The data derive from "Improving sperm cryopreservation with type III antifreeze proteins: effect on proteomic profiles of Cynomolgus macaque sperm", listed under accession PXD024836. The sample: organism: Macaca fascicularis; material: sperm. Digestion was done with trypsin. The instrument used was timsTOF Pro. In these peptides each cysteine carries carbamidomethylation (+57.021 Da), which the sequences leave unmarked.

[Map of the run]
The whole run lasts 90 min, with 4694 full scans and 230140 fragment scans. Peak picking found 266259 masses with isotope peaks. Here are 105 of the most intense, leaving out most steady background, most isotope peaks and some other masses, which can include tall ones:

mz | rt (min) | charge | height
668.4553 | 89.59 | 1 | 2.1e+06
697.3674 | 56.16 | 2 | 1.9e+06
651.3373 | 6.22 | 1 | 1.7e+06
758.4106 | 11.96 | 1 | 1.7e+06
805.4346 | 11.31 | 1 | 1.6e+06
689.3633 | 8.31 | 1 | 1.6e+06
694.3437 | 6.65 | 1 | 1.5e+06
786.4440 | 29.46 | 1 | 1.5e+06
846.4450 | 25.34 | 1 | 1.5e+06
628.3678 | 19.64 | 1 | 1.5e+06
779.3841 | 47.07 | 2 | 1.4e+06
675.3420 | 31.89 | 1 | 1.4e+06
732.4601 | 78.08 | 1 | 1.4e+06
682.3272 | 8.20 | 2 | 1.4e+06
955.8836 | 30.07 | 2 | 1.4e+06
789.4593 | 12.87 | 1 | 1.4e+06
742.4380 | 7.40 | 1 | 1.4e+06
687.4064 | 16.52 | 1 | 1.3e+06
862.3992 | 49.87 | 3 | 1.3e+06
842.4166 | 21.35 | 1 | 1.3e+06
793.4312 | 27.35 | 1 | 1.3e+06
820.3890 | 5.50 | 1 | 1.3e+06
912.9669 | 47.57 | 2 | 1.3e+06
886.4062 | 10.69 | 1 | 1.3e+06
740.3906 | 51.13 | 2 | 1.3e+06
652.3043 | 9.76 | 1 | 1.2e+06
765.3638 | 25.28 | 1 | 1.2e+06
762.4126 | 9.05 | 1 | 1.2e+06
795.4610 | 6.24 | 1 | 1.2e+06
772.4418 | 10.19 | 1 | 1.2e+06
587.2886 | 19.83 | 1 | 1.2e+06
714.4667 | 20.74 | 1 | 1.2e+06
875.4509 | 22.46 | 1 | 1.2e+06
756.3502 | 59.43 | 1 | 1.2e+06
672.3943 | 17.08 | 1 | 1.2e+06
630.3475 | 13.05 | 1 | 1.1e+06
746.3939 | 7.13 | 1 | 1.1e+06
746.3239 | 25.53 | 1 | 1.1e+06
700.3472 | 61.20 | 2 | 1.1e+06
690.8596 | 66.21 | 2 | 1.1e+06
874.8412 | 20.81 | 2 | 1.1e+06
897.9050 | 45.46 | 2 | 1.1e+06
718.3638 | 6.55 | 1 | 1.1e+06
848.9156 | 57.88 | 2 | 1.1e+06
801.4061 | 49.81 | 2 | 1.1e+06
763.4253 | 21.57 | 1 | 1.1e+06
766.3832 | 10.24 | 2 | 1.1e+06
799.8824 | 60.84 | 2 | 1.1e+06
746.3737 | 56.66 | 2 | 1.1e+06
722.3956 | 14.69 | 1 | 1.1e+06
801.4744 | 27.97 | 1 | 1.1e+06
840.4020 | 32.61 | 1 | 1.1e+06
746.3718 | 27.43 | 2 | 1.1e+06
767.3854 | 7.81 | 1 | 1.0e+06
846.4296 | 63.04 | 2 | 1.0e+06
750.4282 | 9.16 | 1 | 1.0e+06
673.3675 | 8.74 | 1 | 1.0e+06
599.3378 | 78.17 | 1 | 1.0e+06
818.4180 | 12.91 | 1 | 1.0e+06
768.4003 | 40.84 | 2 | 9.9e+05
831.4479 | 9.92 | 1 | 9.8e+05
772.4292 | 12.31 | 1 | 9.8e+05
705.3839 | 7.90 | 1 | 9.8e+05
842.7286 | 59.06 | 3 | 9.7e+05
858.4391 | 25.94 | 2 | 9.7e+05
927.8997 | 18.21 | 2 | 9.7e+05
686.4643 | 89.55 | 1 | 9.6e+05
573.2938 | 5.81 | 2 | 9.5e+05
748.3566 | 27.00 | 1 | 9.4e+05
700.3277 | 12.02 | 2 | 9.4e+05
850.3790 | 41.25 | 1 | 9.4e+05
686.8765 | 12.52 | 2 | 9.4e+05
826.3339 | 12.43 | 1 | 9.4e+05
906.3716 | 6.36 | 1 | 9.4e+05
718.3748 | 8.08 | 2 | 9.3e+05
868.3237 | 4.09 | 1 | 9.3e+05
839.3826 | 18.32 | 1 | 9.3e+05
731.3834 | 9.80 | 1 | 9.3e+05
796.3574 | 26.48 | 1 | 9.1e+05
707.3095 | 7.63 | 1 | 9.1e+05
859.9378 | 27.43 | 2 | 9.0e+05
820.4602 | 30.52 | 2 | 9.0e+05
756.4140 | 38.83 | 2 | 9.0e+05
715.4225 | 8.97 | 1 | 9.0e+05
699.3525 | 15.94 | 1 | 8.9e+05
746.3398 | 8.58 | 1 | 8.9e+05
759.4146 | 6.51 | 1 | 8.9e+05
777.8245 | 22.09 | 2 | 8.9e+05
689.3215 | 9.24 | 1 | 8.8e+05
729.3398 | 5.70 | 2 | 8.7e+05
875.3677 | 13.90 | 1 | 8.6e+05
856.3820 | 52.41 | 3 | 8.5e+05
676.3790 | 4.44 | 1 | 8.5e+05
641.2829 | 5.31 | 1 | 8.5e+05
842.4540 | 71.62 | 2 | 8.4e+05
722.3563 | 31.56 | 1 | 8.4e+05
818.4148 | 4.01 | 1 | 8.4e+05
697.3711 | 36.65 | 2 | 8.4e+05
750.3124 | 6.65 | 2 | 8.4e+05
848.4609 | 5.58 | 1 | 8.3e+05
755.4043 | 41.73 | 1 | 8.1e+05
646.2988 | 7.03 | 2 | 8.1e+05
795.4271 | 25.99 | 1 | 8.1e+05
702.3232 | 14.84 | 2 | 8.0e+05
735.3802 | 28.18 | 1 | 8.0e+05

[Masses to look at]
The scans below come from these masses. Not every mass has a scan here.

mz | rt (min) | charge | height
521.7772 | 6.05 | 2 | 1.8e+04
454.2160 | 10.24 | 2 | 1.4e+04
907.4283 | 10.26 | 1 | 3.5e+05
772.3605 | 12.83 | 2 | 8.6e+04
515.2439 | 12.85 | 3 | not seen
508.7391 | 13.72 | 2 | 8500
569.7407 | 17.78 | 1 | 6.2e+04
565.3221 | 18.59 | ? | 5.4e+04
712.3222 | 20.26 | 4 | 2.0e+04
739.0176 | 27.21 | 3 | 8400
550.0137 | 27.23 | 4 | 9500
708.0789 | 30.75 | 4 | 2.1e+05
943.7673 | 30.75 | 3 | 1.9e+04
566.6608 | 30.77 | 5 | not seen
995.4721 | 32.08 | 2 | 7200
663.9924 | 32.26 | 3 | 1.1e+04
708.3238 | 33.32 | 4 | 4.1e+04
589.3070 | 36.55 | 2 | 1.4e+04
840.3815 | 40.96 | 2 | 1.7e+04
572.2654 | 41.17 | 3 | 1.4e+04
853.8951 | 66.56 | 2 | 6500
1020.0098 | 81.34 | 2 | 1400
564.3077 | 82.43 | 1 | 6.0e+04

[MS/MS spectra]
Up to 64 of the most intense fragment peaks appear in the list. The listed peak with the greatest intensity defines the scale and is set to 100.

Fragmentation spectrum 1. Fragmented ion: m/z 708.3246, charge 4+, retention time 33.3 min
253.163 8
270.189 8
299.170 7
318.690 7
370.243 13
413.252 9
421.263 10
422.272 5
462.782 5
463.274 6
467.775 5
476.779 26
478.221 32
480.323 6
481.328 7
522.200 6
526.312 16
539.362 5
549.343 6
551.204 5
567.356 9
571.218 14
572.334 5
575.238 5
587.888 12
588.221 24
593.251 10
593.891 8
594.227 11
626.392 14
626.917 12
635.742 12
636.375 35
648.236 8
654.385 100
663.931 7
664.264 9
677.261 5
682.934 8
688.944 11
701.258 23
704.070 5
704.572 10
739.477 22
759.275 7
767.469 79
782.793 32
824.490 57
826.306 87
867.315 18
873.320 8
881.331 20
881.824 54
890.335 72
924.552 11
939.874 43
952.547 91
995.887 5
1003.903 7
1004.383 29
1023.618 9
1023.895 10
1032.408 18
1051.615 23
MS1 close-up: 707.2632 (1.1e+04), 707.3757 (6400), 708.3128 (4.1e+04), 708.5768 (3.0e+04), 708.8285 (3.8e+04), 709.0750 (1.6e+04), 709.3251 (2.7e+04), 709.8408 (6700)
Putative peptide: IRPISSIGQVQSYMEHHCNN[Deamidated]STDR - good; alternatively IRPISSIGQVQSYMEHHCN[Deamidated]NSTDR - speculative
The fragments leave the site open.
Annotation under the best match: 253.163 = b2-NH3; 270.189 = b2; 299.170 = internal-IGQ; 318.690 = b6-H2O++; 467.775 = b9-H2O++; 476.779 = b9++; 478.221 = y4; 480.323 = b4; 522.200 = y12+++; 526.312 = b10++; 539.362 = a5; 549.343 = b5-H2O; 551.204 = y13+++; 567.356 = b5; 571.218 = y9++; 575.238 = y5-H2O; 593.251 = y5; 593.891 = y14+++; 594.227 = y14+++ iso1; 626.392 = a6; 626.917 = y15+++; 635.742 = y10++; 636.375 = b6-H2O; 654.385 = b6; 701.258 = y11++; 704.070 = precursor-NH3++++; 739.477 = a7; 767.469 = b7; 782.793 = y12++; 824.490 = b8; 826.306 = y13++; 867.315 = y7; 881.331 = y14-H2O++; 881.824 = y14-NH3++; 890.335 = y14++; 924.552 = a9; 939.874 = y15++; 952.547 = b9; 1003.903 = y16++; 1004.383 = y8; 1023.618 = a10; 1023.895 = y17-NH3++; 1032.408 = y17++; 1051.615 = b10

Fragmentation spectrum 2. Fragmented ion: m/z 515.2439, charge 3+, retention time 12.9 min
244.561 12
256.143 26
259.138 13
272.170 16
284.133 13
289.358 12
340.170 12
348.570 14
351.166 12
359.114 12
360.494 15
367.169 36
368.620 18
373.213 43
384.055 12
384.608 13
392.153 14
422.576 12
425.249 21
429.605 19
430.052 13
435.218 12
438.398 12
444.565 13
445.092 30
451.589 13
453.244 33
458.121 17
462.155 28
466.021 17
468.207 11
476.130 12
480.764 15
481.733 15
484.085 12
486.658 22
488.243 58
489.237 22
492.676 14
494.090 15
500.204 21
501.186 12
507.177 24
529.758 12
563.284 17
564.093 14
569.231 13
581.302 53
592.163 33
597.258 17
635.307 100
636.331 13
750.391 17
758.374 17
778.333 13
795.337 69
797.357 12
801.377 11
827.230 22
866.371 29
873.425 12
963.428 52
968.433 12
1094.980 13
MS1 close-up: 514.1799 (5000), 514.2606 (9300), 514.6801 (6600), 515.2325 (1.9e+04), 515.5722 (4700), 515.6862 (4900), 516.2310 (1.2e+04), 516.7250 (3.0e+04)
Putative peptide: TLTHQPACFDTPR - firm
Annotation: 272.170 = y2; 367.169 = internal-THQ; 373.213 = y3; 425.249 = a4; 453.244 = b4; 488.243 = y4; 563.284 = b5-H2O; 581.302 = b5; 635.307 = y5; 795.337 = y6; 866.371 = y7; 963.428 = y8

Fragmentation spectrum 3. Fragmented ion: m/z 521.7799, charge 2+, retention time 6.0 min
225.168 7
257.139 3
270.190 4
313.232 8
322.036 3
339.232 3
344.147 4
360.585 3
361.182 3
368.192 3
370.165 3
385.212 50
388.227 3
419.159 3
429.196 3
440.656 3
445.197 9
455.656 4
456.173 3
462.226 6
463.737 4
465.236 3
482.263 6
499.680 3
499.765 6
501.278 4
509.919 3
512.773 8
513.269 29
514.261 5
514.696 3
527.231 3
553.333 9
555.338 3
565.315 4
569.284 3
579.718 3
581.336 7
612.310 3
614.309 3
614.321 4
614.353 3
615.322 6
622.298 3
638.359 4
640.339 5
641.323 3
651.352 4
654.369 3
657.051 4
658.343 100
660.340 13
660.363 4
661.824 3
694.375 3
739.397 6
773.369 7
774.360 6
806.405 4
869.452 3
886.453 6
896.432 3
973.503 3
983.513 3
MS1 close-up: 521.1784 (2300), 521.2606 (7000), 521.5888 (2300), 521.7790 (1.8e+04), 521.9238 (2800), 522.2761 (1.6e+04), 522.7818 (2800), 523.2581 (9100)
Putative peptide: RIDPVTGER - firm
Annotation: 270.190 = b2; 344.147 = y3-NH3; 361.182 = y3; 368.192 = b3-NH3; 385.212 = b3; 445.197 = y4-NH3; 462.226 = y4; 465.236 = b4-NH3; 482.263 = b4; 512.773 = precursor-H2O++; 513.269 = precursor-NH3++; 581.336 = b5; 640.339 = y6-H2O; 641.323 = y6-NH3; 658.343 = y6; 739.397 = b7; 773.369 = y7; 886.453 = y8

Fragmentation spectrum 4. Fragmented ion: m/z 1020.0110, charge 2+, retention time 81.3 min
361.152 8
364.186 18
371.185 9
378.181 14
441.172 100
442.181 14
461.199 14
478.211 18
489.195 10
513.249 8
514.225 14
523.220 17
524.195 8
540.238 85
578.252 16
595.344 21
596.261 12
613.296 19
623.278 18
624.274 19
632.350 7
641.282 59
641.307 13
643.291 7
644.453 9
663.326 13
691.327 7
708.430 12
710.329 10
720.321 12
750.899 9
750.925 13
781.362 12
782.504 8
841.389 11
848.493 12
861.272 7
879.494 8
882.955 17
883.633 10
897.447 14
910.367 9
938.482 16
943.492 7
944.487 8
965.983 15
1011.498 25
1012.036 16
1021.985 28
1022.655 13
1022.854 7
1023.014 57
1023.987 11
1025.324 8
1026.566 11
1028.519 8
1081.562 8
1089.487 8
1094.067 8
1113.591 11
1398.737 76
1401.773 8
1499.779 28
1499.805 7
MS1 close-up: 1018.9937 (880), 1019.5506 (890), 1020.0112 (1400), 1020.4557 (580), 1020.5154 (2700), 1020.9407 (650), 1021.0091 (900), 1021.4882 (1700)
Putative peptide: YNYVTPTSYLELISTFK - good
Annotation: 364.186 = internal-YVT; 441.172 = b3; 523.220 = b4-NH3; 540.238 = b4; 595.344 = y5; 613.296 = a5; 623.278 = b5-H2O; 624.274 = b5-NH3; 641.282 = b5; 691.327 = internal-PTSYLE; 708.430 = y6; 720.321 = b6-H2O; 938.482 = y16++; 1011.498 = precursor-NH3++; 1089.487 = b9; 1113.591 = y9; 1398.737 = y12; 1499.805 = y13

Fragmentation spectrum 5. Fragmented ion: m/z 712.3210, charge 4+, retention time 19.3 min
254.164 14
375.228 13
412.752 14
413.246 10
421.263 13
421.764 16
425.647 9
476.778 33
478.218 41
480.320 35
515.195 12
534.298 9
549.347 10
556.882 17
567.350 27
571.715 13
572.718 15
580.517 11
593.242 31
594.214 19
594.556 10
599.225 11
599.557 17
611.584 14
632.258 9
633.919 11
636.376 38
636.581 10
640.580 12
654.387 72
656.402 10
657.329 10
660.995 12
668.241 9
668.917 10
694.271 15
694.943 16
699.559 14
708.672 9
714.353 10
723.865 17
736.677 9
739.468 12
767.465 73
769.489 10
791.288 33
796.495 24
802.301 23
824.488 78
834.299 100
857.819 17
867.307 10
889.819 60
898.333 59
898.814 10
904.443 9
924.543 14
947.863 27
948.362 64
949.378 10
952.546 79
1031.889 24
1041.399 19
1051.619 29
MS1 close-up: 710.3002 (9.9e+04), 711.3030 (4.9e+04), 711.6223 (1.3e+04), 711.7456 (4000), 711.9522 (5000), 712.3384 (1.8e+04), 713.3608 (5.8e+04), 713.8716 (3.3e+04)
Against scan 1, this peptide measures about 15.99 Da heavier. Recurring here: scan 1's b7, b8, b9, b9++, b10, y4, y5 and y7. Shifted by that mass, divided by the ion's charge: that scan's y13++ to 834.299, y14++ to 898.333, y14+++ to 599.225, y15++ to 947.863, y15+++ to 632.258.
Putative peptide: IRPISSIGQVQSYM[Oxidation]EHHCNN[Deamidated]STDR - good
Annotation: 375.228 = b7-H2O++; 412.752 = b8++; 425.647 = y7-NH3++; 476.778 = b9++; 478.218 = y4; 480.320 = b4; 549.347 = b5-H2O; 567.350 = b5; 593.242 = y5; 599.225 = y14+++; 599.557 = y14+++ iso1; 632.258 = y15+++; 636.376 = b6-H2O; 654.387 = b6; 767.465 = b7; 796.495 = a8; 802.301 = y13-CH4SO++; 824.488 = b8; 834.299 = y13++; 867.307 = y7; 889.819 = y14-NH3++; 898.333 = y14++; 947.863 = y15++; 952.546 = b9; 1031.889 = y17-NH3++; 1051.619 = b10

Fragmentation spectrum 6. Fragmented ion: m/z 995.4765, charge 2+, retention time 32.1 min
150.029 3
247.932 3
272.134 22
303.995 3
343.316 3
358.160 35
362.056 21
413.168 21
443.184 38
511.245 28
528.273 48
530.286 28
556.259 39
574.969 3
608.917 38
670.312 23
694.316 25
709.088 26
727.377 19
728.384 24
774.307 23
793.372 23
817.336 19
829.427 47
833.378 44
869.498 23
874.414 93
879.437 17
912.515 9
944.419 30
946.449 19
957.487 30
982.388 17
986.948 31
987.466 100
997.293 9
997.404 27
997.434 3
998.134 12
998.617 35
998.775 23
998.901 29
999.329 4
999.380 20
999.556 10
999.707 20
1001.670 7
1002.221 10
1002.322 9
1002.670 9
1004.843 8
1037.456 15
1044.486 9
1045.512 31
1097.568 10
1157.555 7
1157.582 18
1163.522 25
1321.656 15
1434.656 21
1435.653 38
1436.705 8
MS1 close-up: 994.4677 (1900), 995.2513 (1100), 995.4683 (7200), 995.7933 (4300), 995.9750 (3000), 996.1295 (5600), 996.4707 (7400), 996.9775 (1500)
Putative peptide: IENAGANYLSETLTSHNR - good
Annotation: 272.134 = y2-NH3; 528.273 = a6; 556.259 = b6; 670.312 = b7; 727.377 = y6; 833.378 = b8; 874.414 = y16++; 946.449 = b9; 957.487 = y8; 986.948 = precursor-NH3++; 1044.486 = y9; 1157.582 = y10

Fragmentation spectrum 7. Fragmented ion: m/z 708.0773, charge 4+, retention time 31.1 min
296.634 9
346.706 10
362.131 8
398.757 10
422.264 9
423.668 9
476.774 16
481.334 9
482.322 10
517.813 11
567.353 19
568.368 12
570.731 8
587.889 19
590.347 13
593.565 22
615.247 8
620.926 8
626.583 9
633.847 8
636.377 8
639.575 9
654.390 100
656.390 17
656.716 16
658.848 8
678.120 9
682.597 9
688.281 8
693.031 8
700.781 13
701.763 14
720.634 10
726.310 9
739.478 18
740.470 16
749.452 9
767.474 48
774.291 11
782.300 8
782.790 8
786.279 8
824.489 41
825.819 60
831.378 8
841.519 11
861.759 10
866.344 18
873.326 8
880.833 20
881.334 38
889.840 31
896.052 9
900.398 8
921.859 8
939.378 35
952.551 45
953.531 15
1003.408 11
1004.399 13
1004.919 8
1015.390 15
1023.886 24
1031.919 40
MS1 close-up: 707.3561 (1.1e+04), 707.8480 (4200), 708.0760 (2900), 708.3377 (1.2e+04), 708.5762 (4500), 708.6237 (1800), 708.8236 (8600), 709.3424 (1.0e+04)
Compared with scan 1, the neutral mass is about 0.99 Da lighter. The peaks in common include scan 1's b5, b6, b7, b8, b9 and b9++. Moved by the same mass, divided by the ion's charge: scan 1's y7 to 866.344, y8 to 1003.408, y9++ to 570.731, y12++ to 782.300, y13++ to 825.819.
Putative peptide: IRPISSIGQVQSYMEHHCNNSTDR - firm
Annotation: 296.634 = y5++; 476.774 = b9++; 517.813 = b10-NH3++; 567.353 = b5; 570.731 = y9++; 590.347 = b11++; 593.565 = y14+++; 626.583 = y15+++; 633.847 = b12++; 636.377 = b6-H2O; 654.390 = b6; 688.281 = y17+++; 700.781 = y11++; 739.478 = a7; 749.452 = b7-H2O; 767.474 = b7; 782.300 = y12++; 824.489 = b8; 825.819 = y13++; 866.344 = y7; 880.833 = y14-H2O++; 881.334 = y14-NH3++; 889.840 = y14++; 939.378 = y15++; 952.551 = b9; 1003.408 = y8; 1031.919 = y17++

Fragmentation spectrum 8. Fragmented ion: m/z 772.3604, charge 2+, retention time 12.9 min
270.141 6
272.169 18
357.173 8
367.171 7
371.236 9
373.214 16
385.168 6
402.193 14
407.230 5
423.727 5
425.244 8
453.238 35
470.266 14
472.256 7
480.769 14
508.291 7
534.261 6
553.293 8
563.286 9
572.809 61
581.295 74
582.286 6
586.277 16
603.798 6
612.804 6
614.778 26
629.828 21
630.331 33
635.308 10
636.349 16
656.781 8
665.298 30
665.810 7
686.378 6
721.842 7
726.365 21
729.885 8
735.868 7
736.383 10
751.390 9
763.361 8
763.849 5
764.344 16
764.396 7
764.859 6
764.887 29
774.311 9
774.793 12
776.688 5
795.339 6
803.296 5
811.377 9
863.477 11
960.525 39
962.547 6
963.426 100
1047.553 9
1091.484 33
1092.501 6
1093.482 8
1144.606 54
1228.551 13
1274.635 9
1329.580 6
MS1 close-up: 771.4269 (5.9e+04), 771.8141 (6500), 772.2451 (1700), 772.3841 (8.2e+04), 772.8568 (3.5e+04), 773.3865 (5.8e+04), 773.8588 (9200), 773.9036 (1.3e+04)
Same neutral mass as scan 2, at another charge and at about the same time. The peaks in common include scan 2's b4, b5, y2, y3, y5, y6 and y8.
Putative peptide: TLTHQPACFDTPR - firm
Annotation: 272.169 = y2; 367.171 = internal-THQ; 373.214 = y3; 425.244 = a4; 453.238 = b4; 563.286 = b5-H2O; 581.295 = b5; 614.778 = y10++; 635.308 = y5; 656.781 = y11-NH3++; 665.298 = y11++; 721.842 = y12++; 763.361 = precursor-H2O++; 763.849 = precursor-NH3++; 795.339 = y6; 963.426 = y8; 1091.484 = y9; 1228.551 = y10; 1329.580 = y11

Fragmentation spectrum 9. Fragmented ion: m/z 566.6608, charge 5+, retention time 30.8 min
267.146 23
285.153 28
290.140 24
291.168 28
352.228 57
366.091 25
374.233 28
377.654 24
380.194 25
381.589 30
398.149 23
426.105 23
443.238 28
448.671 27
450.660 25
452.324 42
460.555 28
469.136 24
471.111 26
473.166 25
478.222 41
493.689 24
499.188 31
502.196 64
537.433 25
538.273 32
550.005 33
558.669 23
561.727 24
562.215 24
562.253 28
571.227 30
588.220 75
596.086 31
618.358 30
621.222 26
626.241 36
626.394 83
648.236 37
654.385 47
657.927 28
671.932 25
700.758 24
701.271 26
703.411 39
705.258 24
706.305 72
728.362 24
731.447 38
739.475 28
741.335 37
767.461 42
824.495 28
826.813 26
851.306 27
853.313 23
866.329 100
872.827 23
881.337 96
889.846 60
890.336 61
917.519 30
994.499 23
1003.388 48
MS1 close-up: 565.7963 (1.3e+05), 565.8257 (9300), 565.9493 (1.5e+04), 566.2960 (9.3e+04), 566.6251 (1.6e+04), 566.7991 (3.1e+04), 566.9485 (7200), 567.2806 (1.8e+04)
Same neutral mass as scan 7, in a different charge state and at about the same time. Shared peaks include scan 7's b6, b7, b8, y7, y8 and y14++.
Putative peptide: IRPISSIGQVQSYMEHHCNNSTDR - good
Annotation: 285.153 = internal-GQV; 290.140 = y2; 478.222 = y4; 493.689 = y8-NH3++; 502.196 = y8++; 561.727 = y9-H2O++; 562.215 = y9-NH3++; 626.241 = y10-H2O++; 626.394 = a6; 654.385 = b6; 700.758 = y11++; 706.305 = y6; 739.475 = a7; 767.461 = b7; 824.495 = b8; 866.329 = y7; 881.337 = y14-NH3++; 889.846 = y14++; 1003.388 = y8

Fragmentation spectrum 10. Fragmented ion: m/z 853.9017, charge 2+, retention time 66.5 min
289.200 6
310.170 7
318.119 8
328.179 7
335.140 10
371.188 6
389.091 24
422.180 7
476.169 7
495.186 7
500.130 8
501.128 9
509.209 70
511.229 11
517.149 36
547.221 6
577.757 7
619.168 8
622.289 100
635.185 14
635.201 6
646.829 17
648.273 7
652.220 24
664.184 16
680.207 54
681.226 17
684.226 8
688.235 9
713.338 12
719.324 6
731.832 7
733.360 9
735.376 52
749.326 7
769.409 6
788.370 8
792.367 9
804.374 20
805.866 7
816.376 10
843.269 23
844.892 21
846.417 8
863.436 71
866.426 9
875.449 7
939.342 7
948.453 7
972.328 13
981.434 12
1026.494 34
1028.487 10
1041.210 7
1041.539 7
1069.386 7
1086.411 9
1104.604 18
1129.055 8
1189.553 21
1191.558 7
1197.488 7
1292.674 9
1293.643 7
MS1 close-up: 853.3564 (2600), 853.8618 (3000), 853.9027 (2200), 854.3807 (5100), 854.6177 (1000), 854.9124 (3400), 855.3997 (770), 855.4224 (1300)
Putative peptide: VLGTEDLYDYIDKY - tentative
Annotation: 310.170 = y2; 719.324 = y11++; 804.374 = y13++; 816.376 = y6; 844.892 = precursor-H2O++; 1189.553 = y9-H2O

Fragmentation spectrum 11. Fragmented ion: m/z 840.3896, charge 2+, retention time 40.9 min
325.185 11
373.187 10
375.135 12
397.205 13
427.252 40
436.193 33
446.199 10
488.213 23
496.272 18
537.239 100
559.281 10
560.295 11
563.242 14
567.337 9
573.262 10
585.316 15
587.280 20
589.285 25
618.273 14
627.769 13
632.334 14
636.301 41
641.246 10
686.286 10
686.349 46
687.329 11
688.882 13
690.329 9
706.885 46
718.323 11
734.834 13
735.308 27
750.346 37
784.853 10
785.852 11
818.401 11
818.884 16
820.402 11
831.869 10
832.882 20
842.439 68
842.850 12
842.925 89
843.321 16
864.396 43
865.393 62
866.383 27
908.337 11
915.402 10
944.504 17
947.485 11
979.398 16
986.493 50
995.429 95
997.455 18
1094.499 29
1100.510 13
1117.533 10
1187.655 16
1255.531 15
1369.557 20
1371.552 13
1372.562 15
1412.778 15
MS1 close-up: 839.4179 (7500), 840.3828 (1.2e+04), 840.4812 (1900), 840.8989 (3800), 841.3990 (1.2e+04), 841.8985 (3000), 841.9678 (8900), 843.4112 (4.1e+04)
Putative peptide: WTSTSMPWAAAKDGK[Carbamyl] - speculative; alternatively WTSTSMPWAAAK[Carbamyl]DGK - speculative
The fragments leave the site open.
Annotation under the best match: 559.281 = y10++; 563.242 = b5; 632.334 = y6; 686.349 = y7-NH3; 831.869 = precursor-NH3++; 986.493 = y9; 1100.510 = y10-NH3; 1117.533 = y10

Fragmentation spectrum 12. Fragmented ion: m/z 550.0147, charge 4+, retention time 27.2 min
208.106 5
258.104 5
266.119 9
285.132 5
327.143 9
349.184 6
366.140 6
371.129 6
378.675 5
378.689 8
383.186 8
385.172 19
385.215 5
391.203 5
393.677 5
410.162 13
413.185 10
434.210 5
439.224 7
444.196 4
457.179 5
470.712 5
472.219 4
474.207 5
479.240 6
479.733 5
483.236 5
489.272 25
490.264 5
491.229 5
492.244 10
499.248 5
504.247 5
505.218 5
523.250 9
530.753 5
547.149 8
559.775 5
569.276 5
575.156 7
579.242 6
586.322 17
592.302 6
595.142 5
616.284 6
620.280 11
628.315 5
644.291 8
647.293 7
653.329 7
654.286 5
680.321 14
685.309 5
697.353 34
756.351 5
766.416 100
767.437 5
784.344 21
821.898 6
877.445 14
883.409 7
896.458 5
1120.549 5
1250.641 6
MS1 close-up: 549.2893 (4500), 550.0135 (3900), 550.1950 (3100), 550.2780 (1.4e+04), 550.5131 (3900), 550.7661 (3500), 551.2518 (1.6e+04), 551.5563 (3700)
Putative peptide: SFFHQHYLGGQEPT[Dehydrated]PSNIR - tentative
Annotation: 385.215 = y3-NH3; 439.224 = y8-H2O++; 474.207 = b7++; 489.272 = y4; 530.753 = b8++; 569.276 = y11++; 586.322 = y5; 592.302 = internal-PT[Dehydrated]PSNI; 647.293 = b5; 756.351 = a6; 766.416 = y7; 784.344 = b6; 877.445 = y8-H2O; 1250.641 = y12

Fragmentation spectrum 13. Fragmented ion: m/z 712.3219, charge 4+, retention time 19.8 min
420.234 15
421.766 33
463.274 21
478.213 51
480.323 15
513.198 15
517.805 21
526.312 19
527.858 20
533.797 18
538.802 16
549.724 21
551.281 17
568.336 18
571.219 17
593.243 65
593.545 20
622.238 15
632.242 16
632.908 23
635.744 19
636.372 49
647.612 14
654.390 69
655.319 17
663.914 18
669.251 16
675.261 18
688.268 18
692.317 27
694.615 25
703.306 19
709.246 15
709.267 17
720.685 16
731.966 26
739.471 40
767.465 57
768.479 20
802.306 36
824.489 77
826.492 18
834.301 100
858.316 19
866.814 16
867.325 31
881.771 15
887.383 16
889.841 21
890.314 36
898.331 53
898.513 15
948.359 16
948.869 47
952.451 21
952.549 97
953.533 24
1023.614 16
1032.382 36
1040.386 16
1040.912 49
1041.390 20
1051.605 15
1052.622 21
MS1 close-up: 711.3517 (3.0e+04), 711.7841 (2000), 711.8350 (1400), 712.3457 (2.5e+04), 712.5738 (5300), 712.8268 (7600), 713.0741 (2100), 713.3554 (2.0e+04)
Same precursor as scan 5 and at about the same time. Recurring here: scan 5's b8, b9, b10, y4, y5, y7, y13++ and y14++.
Putative peptide: IRPISSIGQVQSYM[Oxidation]EHHCNN[Deamidated]STDR - good
Annotation: 478.213 = y4; 480.323 = b4; 517.805 = b10-NH3++; 526.312 = b10++; 571.219 = y9++; 593.243 = y5; 632.242 = y15+++; 635.744 = y10++; 636.372 = b6-H2O; 654.390 = b6; 709.267 = y11++; 739.471 = a7; 767.465 = b7; 802.306 = y13-CH4SO++; 824.489 = b8; 834.301 = y13++; 867.325 = y7; 898.331 = y14++; 952.549 = b9; 1023.614 = a10; 1040.386 = y17++; 1051.605 = b10

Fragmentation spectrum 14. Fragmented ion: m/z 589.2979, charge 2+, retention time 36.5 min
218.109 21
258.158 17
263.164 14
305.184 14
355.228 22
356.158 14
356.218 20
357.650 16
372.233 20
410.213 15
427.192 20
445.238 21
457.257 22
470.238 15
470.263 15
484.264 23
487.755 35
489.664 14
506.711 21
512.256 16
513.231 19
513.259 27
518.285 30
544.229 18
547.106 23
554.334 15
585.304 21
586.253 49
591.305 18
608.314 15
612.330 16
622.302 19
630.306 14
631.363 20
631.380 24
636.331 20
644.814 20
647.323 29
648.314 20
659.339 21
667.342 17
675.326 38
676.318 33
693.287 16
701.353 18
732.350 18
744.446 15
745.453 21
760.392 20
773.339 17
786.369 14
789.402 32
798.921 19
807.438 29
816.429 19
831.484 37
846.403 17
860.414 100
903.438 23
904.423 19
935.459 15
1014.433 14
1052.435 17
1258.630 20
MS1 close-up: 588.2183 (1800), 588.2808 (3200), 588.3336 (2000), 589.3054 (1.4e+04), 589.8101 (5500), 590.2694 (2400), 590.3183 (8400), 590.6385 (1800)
Putative peptide: GFIGHYLDQK - tentative
Annotation: 484.264 = a5; 512.256 = b5; 675.326 = b6; 786.369 = y6-NH3; 860.414 = y7; 903.438 = b8

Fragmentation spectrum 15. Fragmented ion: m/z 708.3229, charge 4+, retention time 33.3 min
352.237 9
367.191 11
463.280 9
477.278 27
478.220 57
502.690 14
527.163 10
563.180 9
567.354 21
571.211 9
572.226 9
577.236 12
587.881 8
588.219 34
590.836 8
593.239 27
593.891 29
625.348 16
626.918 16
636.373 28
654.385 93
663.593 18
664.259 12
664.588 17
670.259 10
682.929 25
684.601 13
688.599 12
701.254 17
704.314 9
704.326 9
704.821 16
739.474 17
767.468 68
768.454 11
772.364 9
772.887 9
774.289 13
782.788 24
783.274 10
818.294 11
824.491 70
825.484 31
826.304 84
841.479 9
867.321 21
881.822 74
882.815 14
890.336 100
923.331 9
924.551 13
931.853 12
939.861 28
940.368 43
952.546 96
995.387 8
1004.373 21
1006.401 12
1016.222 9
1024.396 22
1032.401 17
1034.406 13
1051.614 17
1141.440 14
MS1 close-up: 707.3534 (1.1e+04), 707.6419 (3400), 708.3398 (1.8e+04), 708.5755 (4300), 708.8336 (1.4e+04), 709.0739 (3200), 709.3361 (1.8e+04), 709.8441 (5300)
The same precursor as scan 1 and at about the same time. Recurring here: that scan's y11++, y12++, y13++, y14++, y14+++, y15++, y15+++ and y17++.
Putative peptide: IRPISSIGQVQSYMEHHCNN[Deamidated]STDR - good
Annotation: 478.220 = y4; 502.690 = y8++; 527.163 = internal-HCNN[Deamidated]; 567.354 = b5; 593.891 = y14+++; 626.918 = y15+++; 636.373 = b6-H2O; 654.385 = b6; 701.254 = y11++; 739.474 = a7; 767.468 = b7; 782.788 = y12++; 824.491 = b8; 826.304 = y13++; 867.321 = y7; 881.822 = y14-NH3++; 890.336 = y14++; 924.551 = a9; 939.861 = y15++; 940.368 = y15++ iso1; 952.546 = b9; 995.387 = y16-NH3++; 1004.373 = y8; 1032.401 = y17++; 1051.614 = b10; 1141.440 = y9

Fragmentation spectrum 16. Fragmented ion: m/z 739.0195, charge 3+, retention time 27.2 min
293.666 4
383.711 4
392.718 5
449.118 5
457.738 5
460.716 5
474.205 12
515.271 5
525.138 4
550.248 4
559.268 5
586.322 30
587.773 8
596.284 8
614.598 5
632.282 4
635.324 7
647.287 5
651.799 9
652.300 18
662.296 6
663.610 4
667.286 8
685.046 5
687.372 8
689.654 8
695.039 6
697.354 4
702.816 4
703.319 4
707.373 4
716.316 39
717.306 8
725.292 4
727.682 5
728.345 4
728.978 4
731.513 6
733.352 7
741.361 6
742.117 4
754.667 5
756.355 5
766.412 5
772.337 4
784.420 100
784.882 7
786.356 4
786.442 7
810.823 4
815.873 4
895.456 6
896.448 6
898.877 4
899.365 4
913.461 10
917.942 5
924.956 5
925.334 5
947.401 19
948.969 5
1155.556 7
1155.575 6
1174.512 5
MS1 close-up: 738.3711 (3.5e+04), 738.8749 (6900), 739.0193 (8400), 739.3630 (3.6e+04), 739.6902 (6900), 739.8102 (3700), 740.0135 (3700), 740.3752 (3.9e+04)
Putative peptide: SFFHQHYLGGQEPTPSNIR - firm
Annotation: 293.666 = y5++; 383.711 = y7-H2O++; 392.718 = y7++; 474.205 = b7++; 550.248 = b9-H2O++; 559.268 = b9++; 586.322 = y5; 587.773 = b10++; 647.287 = b5; 651.799 = b11++; 687.372 = y6; 716.316 = b12++; 733.352 = precursor-NH3+++; 766.412 = y7-H2O; 784.420 = y7; 784.882 = y14++; 895.456 = y8-H2O; 896.448 = y8-NH3; 913.461 = y8; 947.401 = b7; 1155.575 = y11; 1174.512 = b10

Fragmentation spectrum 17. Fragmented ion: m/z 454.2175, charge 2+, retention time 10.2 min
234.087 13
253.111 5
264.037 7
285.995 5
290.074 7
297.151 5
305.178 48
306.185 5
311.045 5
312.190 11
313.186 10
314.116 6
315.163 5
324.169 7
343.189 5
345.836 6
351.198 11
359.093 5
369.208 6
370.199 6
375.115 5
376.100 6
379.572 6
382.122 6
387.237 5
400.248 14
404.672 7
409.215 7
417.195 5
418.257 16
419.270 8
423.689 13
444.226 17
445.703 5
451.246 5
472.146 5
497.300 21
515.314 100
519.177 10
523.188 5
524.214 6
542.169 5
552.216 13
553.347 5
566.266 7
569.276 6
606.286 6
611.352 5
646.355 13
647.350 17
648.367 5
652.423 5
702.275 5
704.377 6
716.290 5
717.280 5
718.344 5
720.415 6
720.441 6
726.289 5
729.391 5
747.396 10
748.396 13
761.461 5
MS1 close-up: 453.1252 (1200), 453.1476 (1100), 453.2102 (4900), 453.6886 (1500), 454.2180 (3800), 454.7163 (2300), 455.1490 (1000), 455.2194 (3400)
Putative peptide: CTMPLTGK - good
Annotation: 234.087 = a2; 305.178 = y3; 312.190 = internal-PLT; 375.115 = b3-H2O; 400.248 = y4-H2O; 445.703 = precursor-NH3++; 497.300 = y5-H2O; 515.314 = y5; 646.355 = y6; 729.391 = y7-H2O; 747.396 = y7

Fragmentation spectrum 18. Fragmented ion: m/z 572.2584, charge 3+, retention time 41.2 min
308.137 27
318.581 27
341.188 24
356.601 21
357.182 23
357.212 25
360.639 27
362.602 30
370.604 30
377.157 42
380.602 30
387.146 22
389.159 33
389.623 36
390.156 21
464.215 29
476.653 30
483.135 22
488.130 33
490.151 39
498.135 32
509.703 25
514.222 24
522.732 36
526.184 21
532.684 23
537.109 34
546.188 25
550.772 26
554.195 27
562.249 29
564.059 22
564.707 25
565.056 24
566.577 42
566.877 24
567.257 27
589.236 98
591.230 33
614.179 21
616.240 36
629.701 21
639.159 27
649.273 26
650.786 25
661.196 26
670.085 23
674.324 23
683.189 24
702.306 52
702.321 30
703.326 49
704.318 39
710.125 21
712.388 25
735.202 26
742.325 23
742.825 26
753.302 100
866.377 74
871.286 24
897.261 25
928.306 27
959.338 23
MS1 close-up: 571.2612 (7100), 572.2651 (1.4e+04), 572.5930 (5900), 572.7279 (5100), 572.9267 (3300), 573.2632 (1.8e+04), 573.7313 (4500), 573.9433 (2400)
Putative peptide: QMFAE[Dehydrated]LFLHCDHGK - speculative
Annotation: 341.188 = y3; 377.157 = y6++; 389.159 = b3-H2O; 566.577 = precursor-NH3+++; 589.236 = b5; 616.240 = y5; 674.324 = a6; 702.321 = b6; 753.302 = y6; 866.377 = y7

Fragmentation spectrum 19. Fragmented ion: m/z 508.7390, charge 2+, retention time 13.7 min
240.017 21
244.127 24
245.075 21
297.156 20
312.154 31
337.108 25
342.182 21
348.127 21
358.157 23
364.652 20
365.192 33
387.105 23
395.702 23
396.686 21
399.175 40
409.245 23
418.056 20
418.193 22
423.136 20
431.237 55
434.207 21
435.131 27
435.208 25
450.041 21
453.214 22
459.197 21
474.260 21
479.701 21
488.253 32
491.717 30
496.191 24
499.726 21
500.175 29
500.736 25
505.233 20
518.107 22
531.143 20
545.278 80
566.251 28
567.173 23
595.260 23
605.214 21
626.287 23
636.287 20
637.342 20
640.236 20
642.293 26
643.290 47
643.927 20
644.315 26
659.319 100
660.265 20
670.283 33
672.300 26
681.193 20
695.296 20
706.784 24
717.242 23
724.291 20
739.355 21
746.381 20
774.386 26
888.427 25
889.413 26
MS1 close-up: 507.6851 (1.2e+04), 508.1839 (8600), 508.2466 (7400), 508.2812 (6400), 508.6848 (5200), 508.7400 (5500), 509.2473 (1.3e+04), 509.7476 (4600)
Putative peptide: EDLNNHFK - good
Annotation: 245.075 = b2; 358.157 = b3; 431.237 = y3; 435.208 = y7-H2O++; 545.278 = y4; 642.293 = y5-NH3; 659.319 = y5

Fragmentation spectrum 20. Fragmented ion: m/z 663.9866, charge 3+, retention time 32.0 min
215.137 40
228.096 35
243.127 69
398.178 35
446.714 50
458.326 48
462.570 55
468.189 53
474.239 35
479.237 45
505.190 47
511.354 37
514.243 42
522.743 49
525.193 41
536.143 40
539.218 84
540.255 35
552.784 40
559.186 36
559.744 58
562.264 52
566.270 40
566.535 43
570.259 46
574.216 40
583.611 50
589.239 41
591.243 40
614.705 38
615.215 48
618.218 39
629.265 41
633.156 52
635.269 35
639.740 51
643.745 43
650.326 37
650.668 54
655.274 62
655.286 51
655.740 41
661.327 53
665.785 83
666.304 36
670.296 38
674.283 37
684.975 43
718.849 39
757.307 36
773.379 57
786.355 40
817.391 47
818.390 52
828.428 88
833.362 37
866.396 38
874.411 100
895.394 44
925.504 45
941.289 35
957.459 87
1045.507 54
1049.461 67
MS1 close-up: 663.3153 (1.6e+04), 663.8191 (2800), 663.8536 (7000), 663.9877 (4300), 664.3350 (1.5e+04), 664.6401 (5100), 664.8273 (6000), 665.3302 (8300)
Putative peptide: IENAGANYLSETLTSHNR - tentative
Annotation: 215.137 = a2; 243.127 = b2; 479.237 = y8++; 514.243 = y9-NH3++; 522.743 = y9++; 817.391 = y15++; 828.428 = y7; 833.362 = b8; 874.411 = y16++; 957.459 = y8

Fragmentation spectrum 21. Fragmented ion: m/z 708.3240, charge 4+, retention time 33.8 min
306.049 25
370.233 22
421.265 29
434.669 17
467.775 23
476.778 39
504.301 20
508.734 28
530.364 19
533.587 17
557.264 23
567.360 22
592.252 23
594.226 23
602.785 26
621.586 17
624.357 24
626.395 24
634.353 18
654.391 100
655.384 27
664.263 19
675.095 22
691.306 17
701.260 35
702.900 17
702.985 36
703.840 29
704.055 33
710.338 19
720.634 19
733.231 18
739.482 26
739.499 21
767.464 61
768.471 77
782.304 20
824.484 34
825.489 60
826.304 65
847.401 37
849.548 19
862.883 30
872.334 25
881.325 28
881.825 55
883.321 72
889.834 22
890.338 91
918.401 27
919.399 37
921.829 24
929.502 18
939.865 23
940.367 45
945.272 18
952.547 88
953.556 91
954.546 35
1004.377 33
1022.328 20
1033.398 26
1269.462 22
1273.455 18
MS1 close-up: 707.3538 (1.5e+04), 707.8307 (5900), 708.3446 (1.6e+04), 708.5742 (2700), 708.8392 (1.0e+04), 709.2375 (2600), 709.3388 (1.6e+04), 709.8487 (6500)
The same precursor as scan 1 and at about the same time. A modification may sit on another residue here, which would move the fragments between the two sites. Shared peaks include scan 1's b8, b9, b9++, y8, y11++, y13++, y14++ and y15++.
Putative peptide: IRPISSIGQVQSYMEHHCN[Deamidated]NSTDR - fair; alternatively IRPISSIGQVQSYMEHHCNN[Deamidated]STDR - speculative
The fragments leave the site open.
Annotation under the best match: 467.775 = b9-H2O++; 476.778 = b9++; 567.360 = b5; 592.252 = y5; 626.395 = a6; 654.391 = b6; 701.260 = y11++; 704.055 = precursor-NH3++++; 767.464 = b7; 824.484 = b8; 826.304 = y13++; 881.325 = y14-H2O++; 881.825 = y14-NH3++; 890.338 = y14++; 939.865 = y15++; 940.367 = y15++ iso1; 952.547 = b9; 953.556 = b9 iso1; 1004.377 = y8

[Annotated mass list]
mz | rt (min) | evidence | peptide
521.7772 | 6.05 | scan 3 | RIDPVTGER
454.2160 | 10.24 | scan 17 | CTMPLTGK
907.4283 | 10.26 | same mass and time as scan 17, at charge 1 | CTMPLTGK
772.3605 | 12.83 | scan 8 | TLTHQPACFDTPR
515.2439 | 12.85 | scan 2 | TLTHQPACFDTPR
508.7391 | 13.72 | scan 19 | EDLNNHFK
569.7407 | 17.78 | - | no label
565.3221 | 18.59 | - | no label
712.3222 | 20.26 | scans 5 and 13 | IRPISSIGQVQSYM[Oxidation]EHHCNN[Deamidated]STDR
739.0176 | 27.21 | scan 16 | SFFHQHYLGGQEPTPSNIR
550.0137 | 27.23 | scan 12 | SFFHQHYLGGQEPT[Dehydrated]PSNIR (only a guess)
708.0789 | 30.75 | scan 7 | IRPISSIGQVQSYMEHHCNNSTDR
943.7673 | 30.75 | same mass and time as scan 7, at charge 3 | IRPISSIGQVQSYMEHHCNNSTDR
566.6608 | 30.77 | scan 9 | IRPISSIGQVQSYMEHHCNNSTDR
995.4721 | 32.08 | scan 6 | IENAGANYLSETLTSHNR
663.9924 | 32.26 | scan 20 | IENAGANYLSETLTSHNR (uncertain)
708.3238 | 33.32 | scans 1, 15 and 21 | IRPISSIGQVQSYMEHHCNN[Deamidated]STDR
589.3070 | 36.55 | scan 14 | GFIGHYLDQK (only a guess)
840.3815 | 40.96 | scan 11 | WTSTSMPWAAAKDGK[Carbamyl] (only a guess)
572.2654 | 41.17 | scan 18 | QMFAE[Dehydrated]LFLHCDHGK (only a guess)
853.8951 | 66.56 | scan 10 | VLGTEDLYDYIDKY (only a guess)
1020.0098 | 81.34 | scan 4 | YNYVTPTSYLELISTFK
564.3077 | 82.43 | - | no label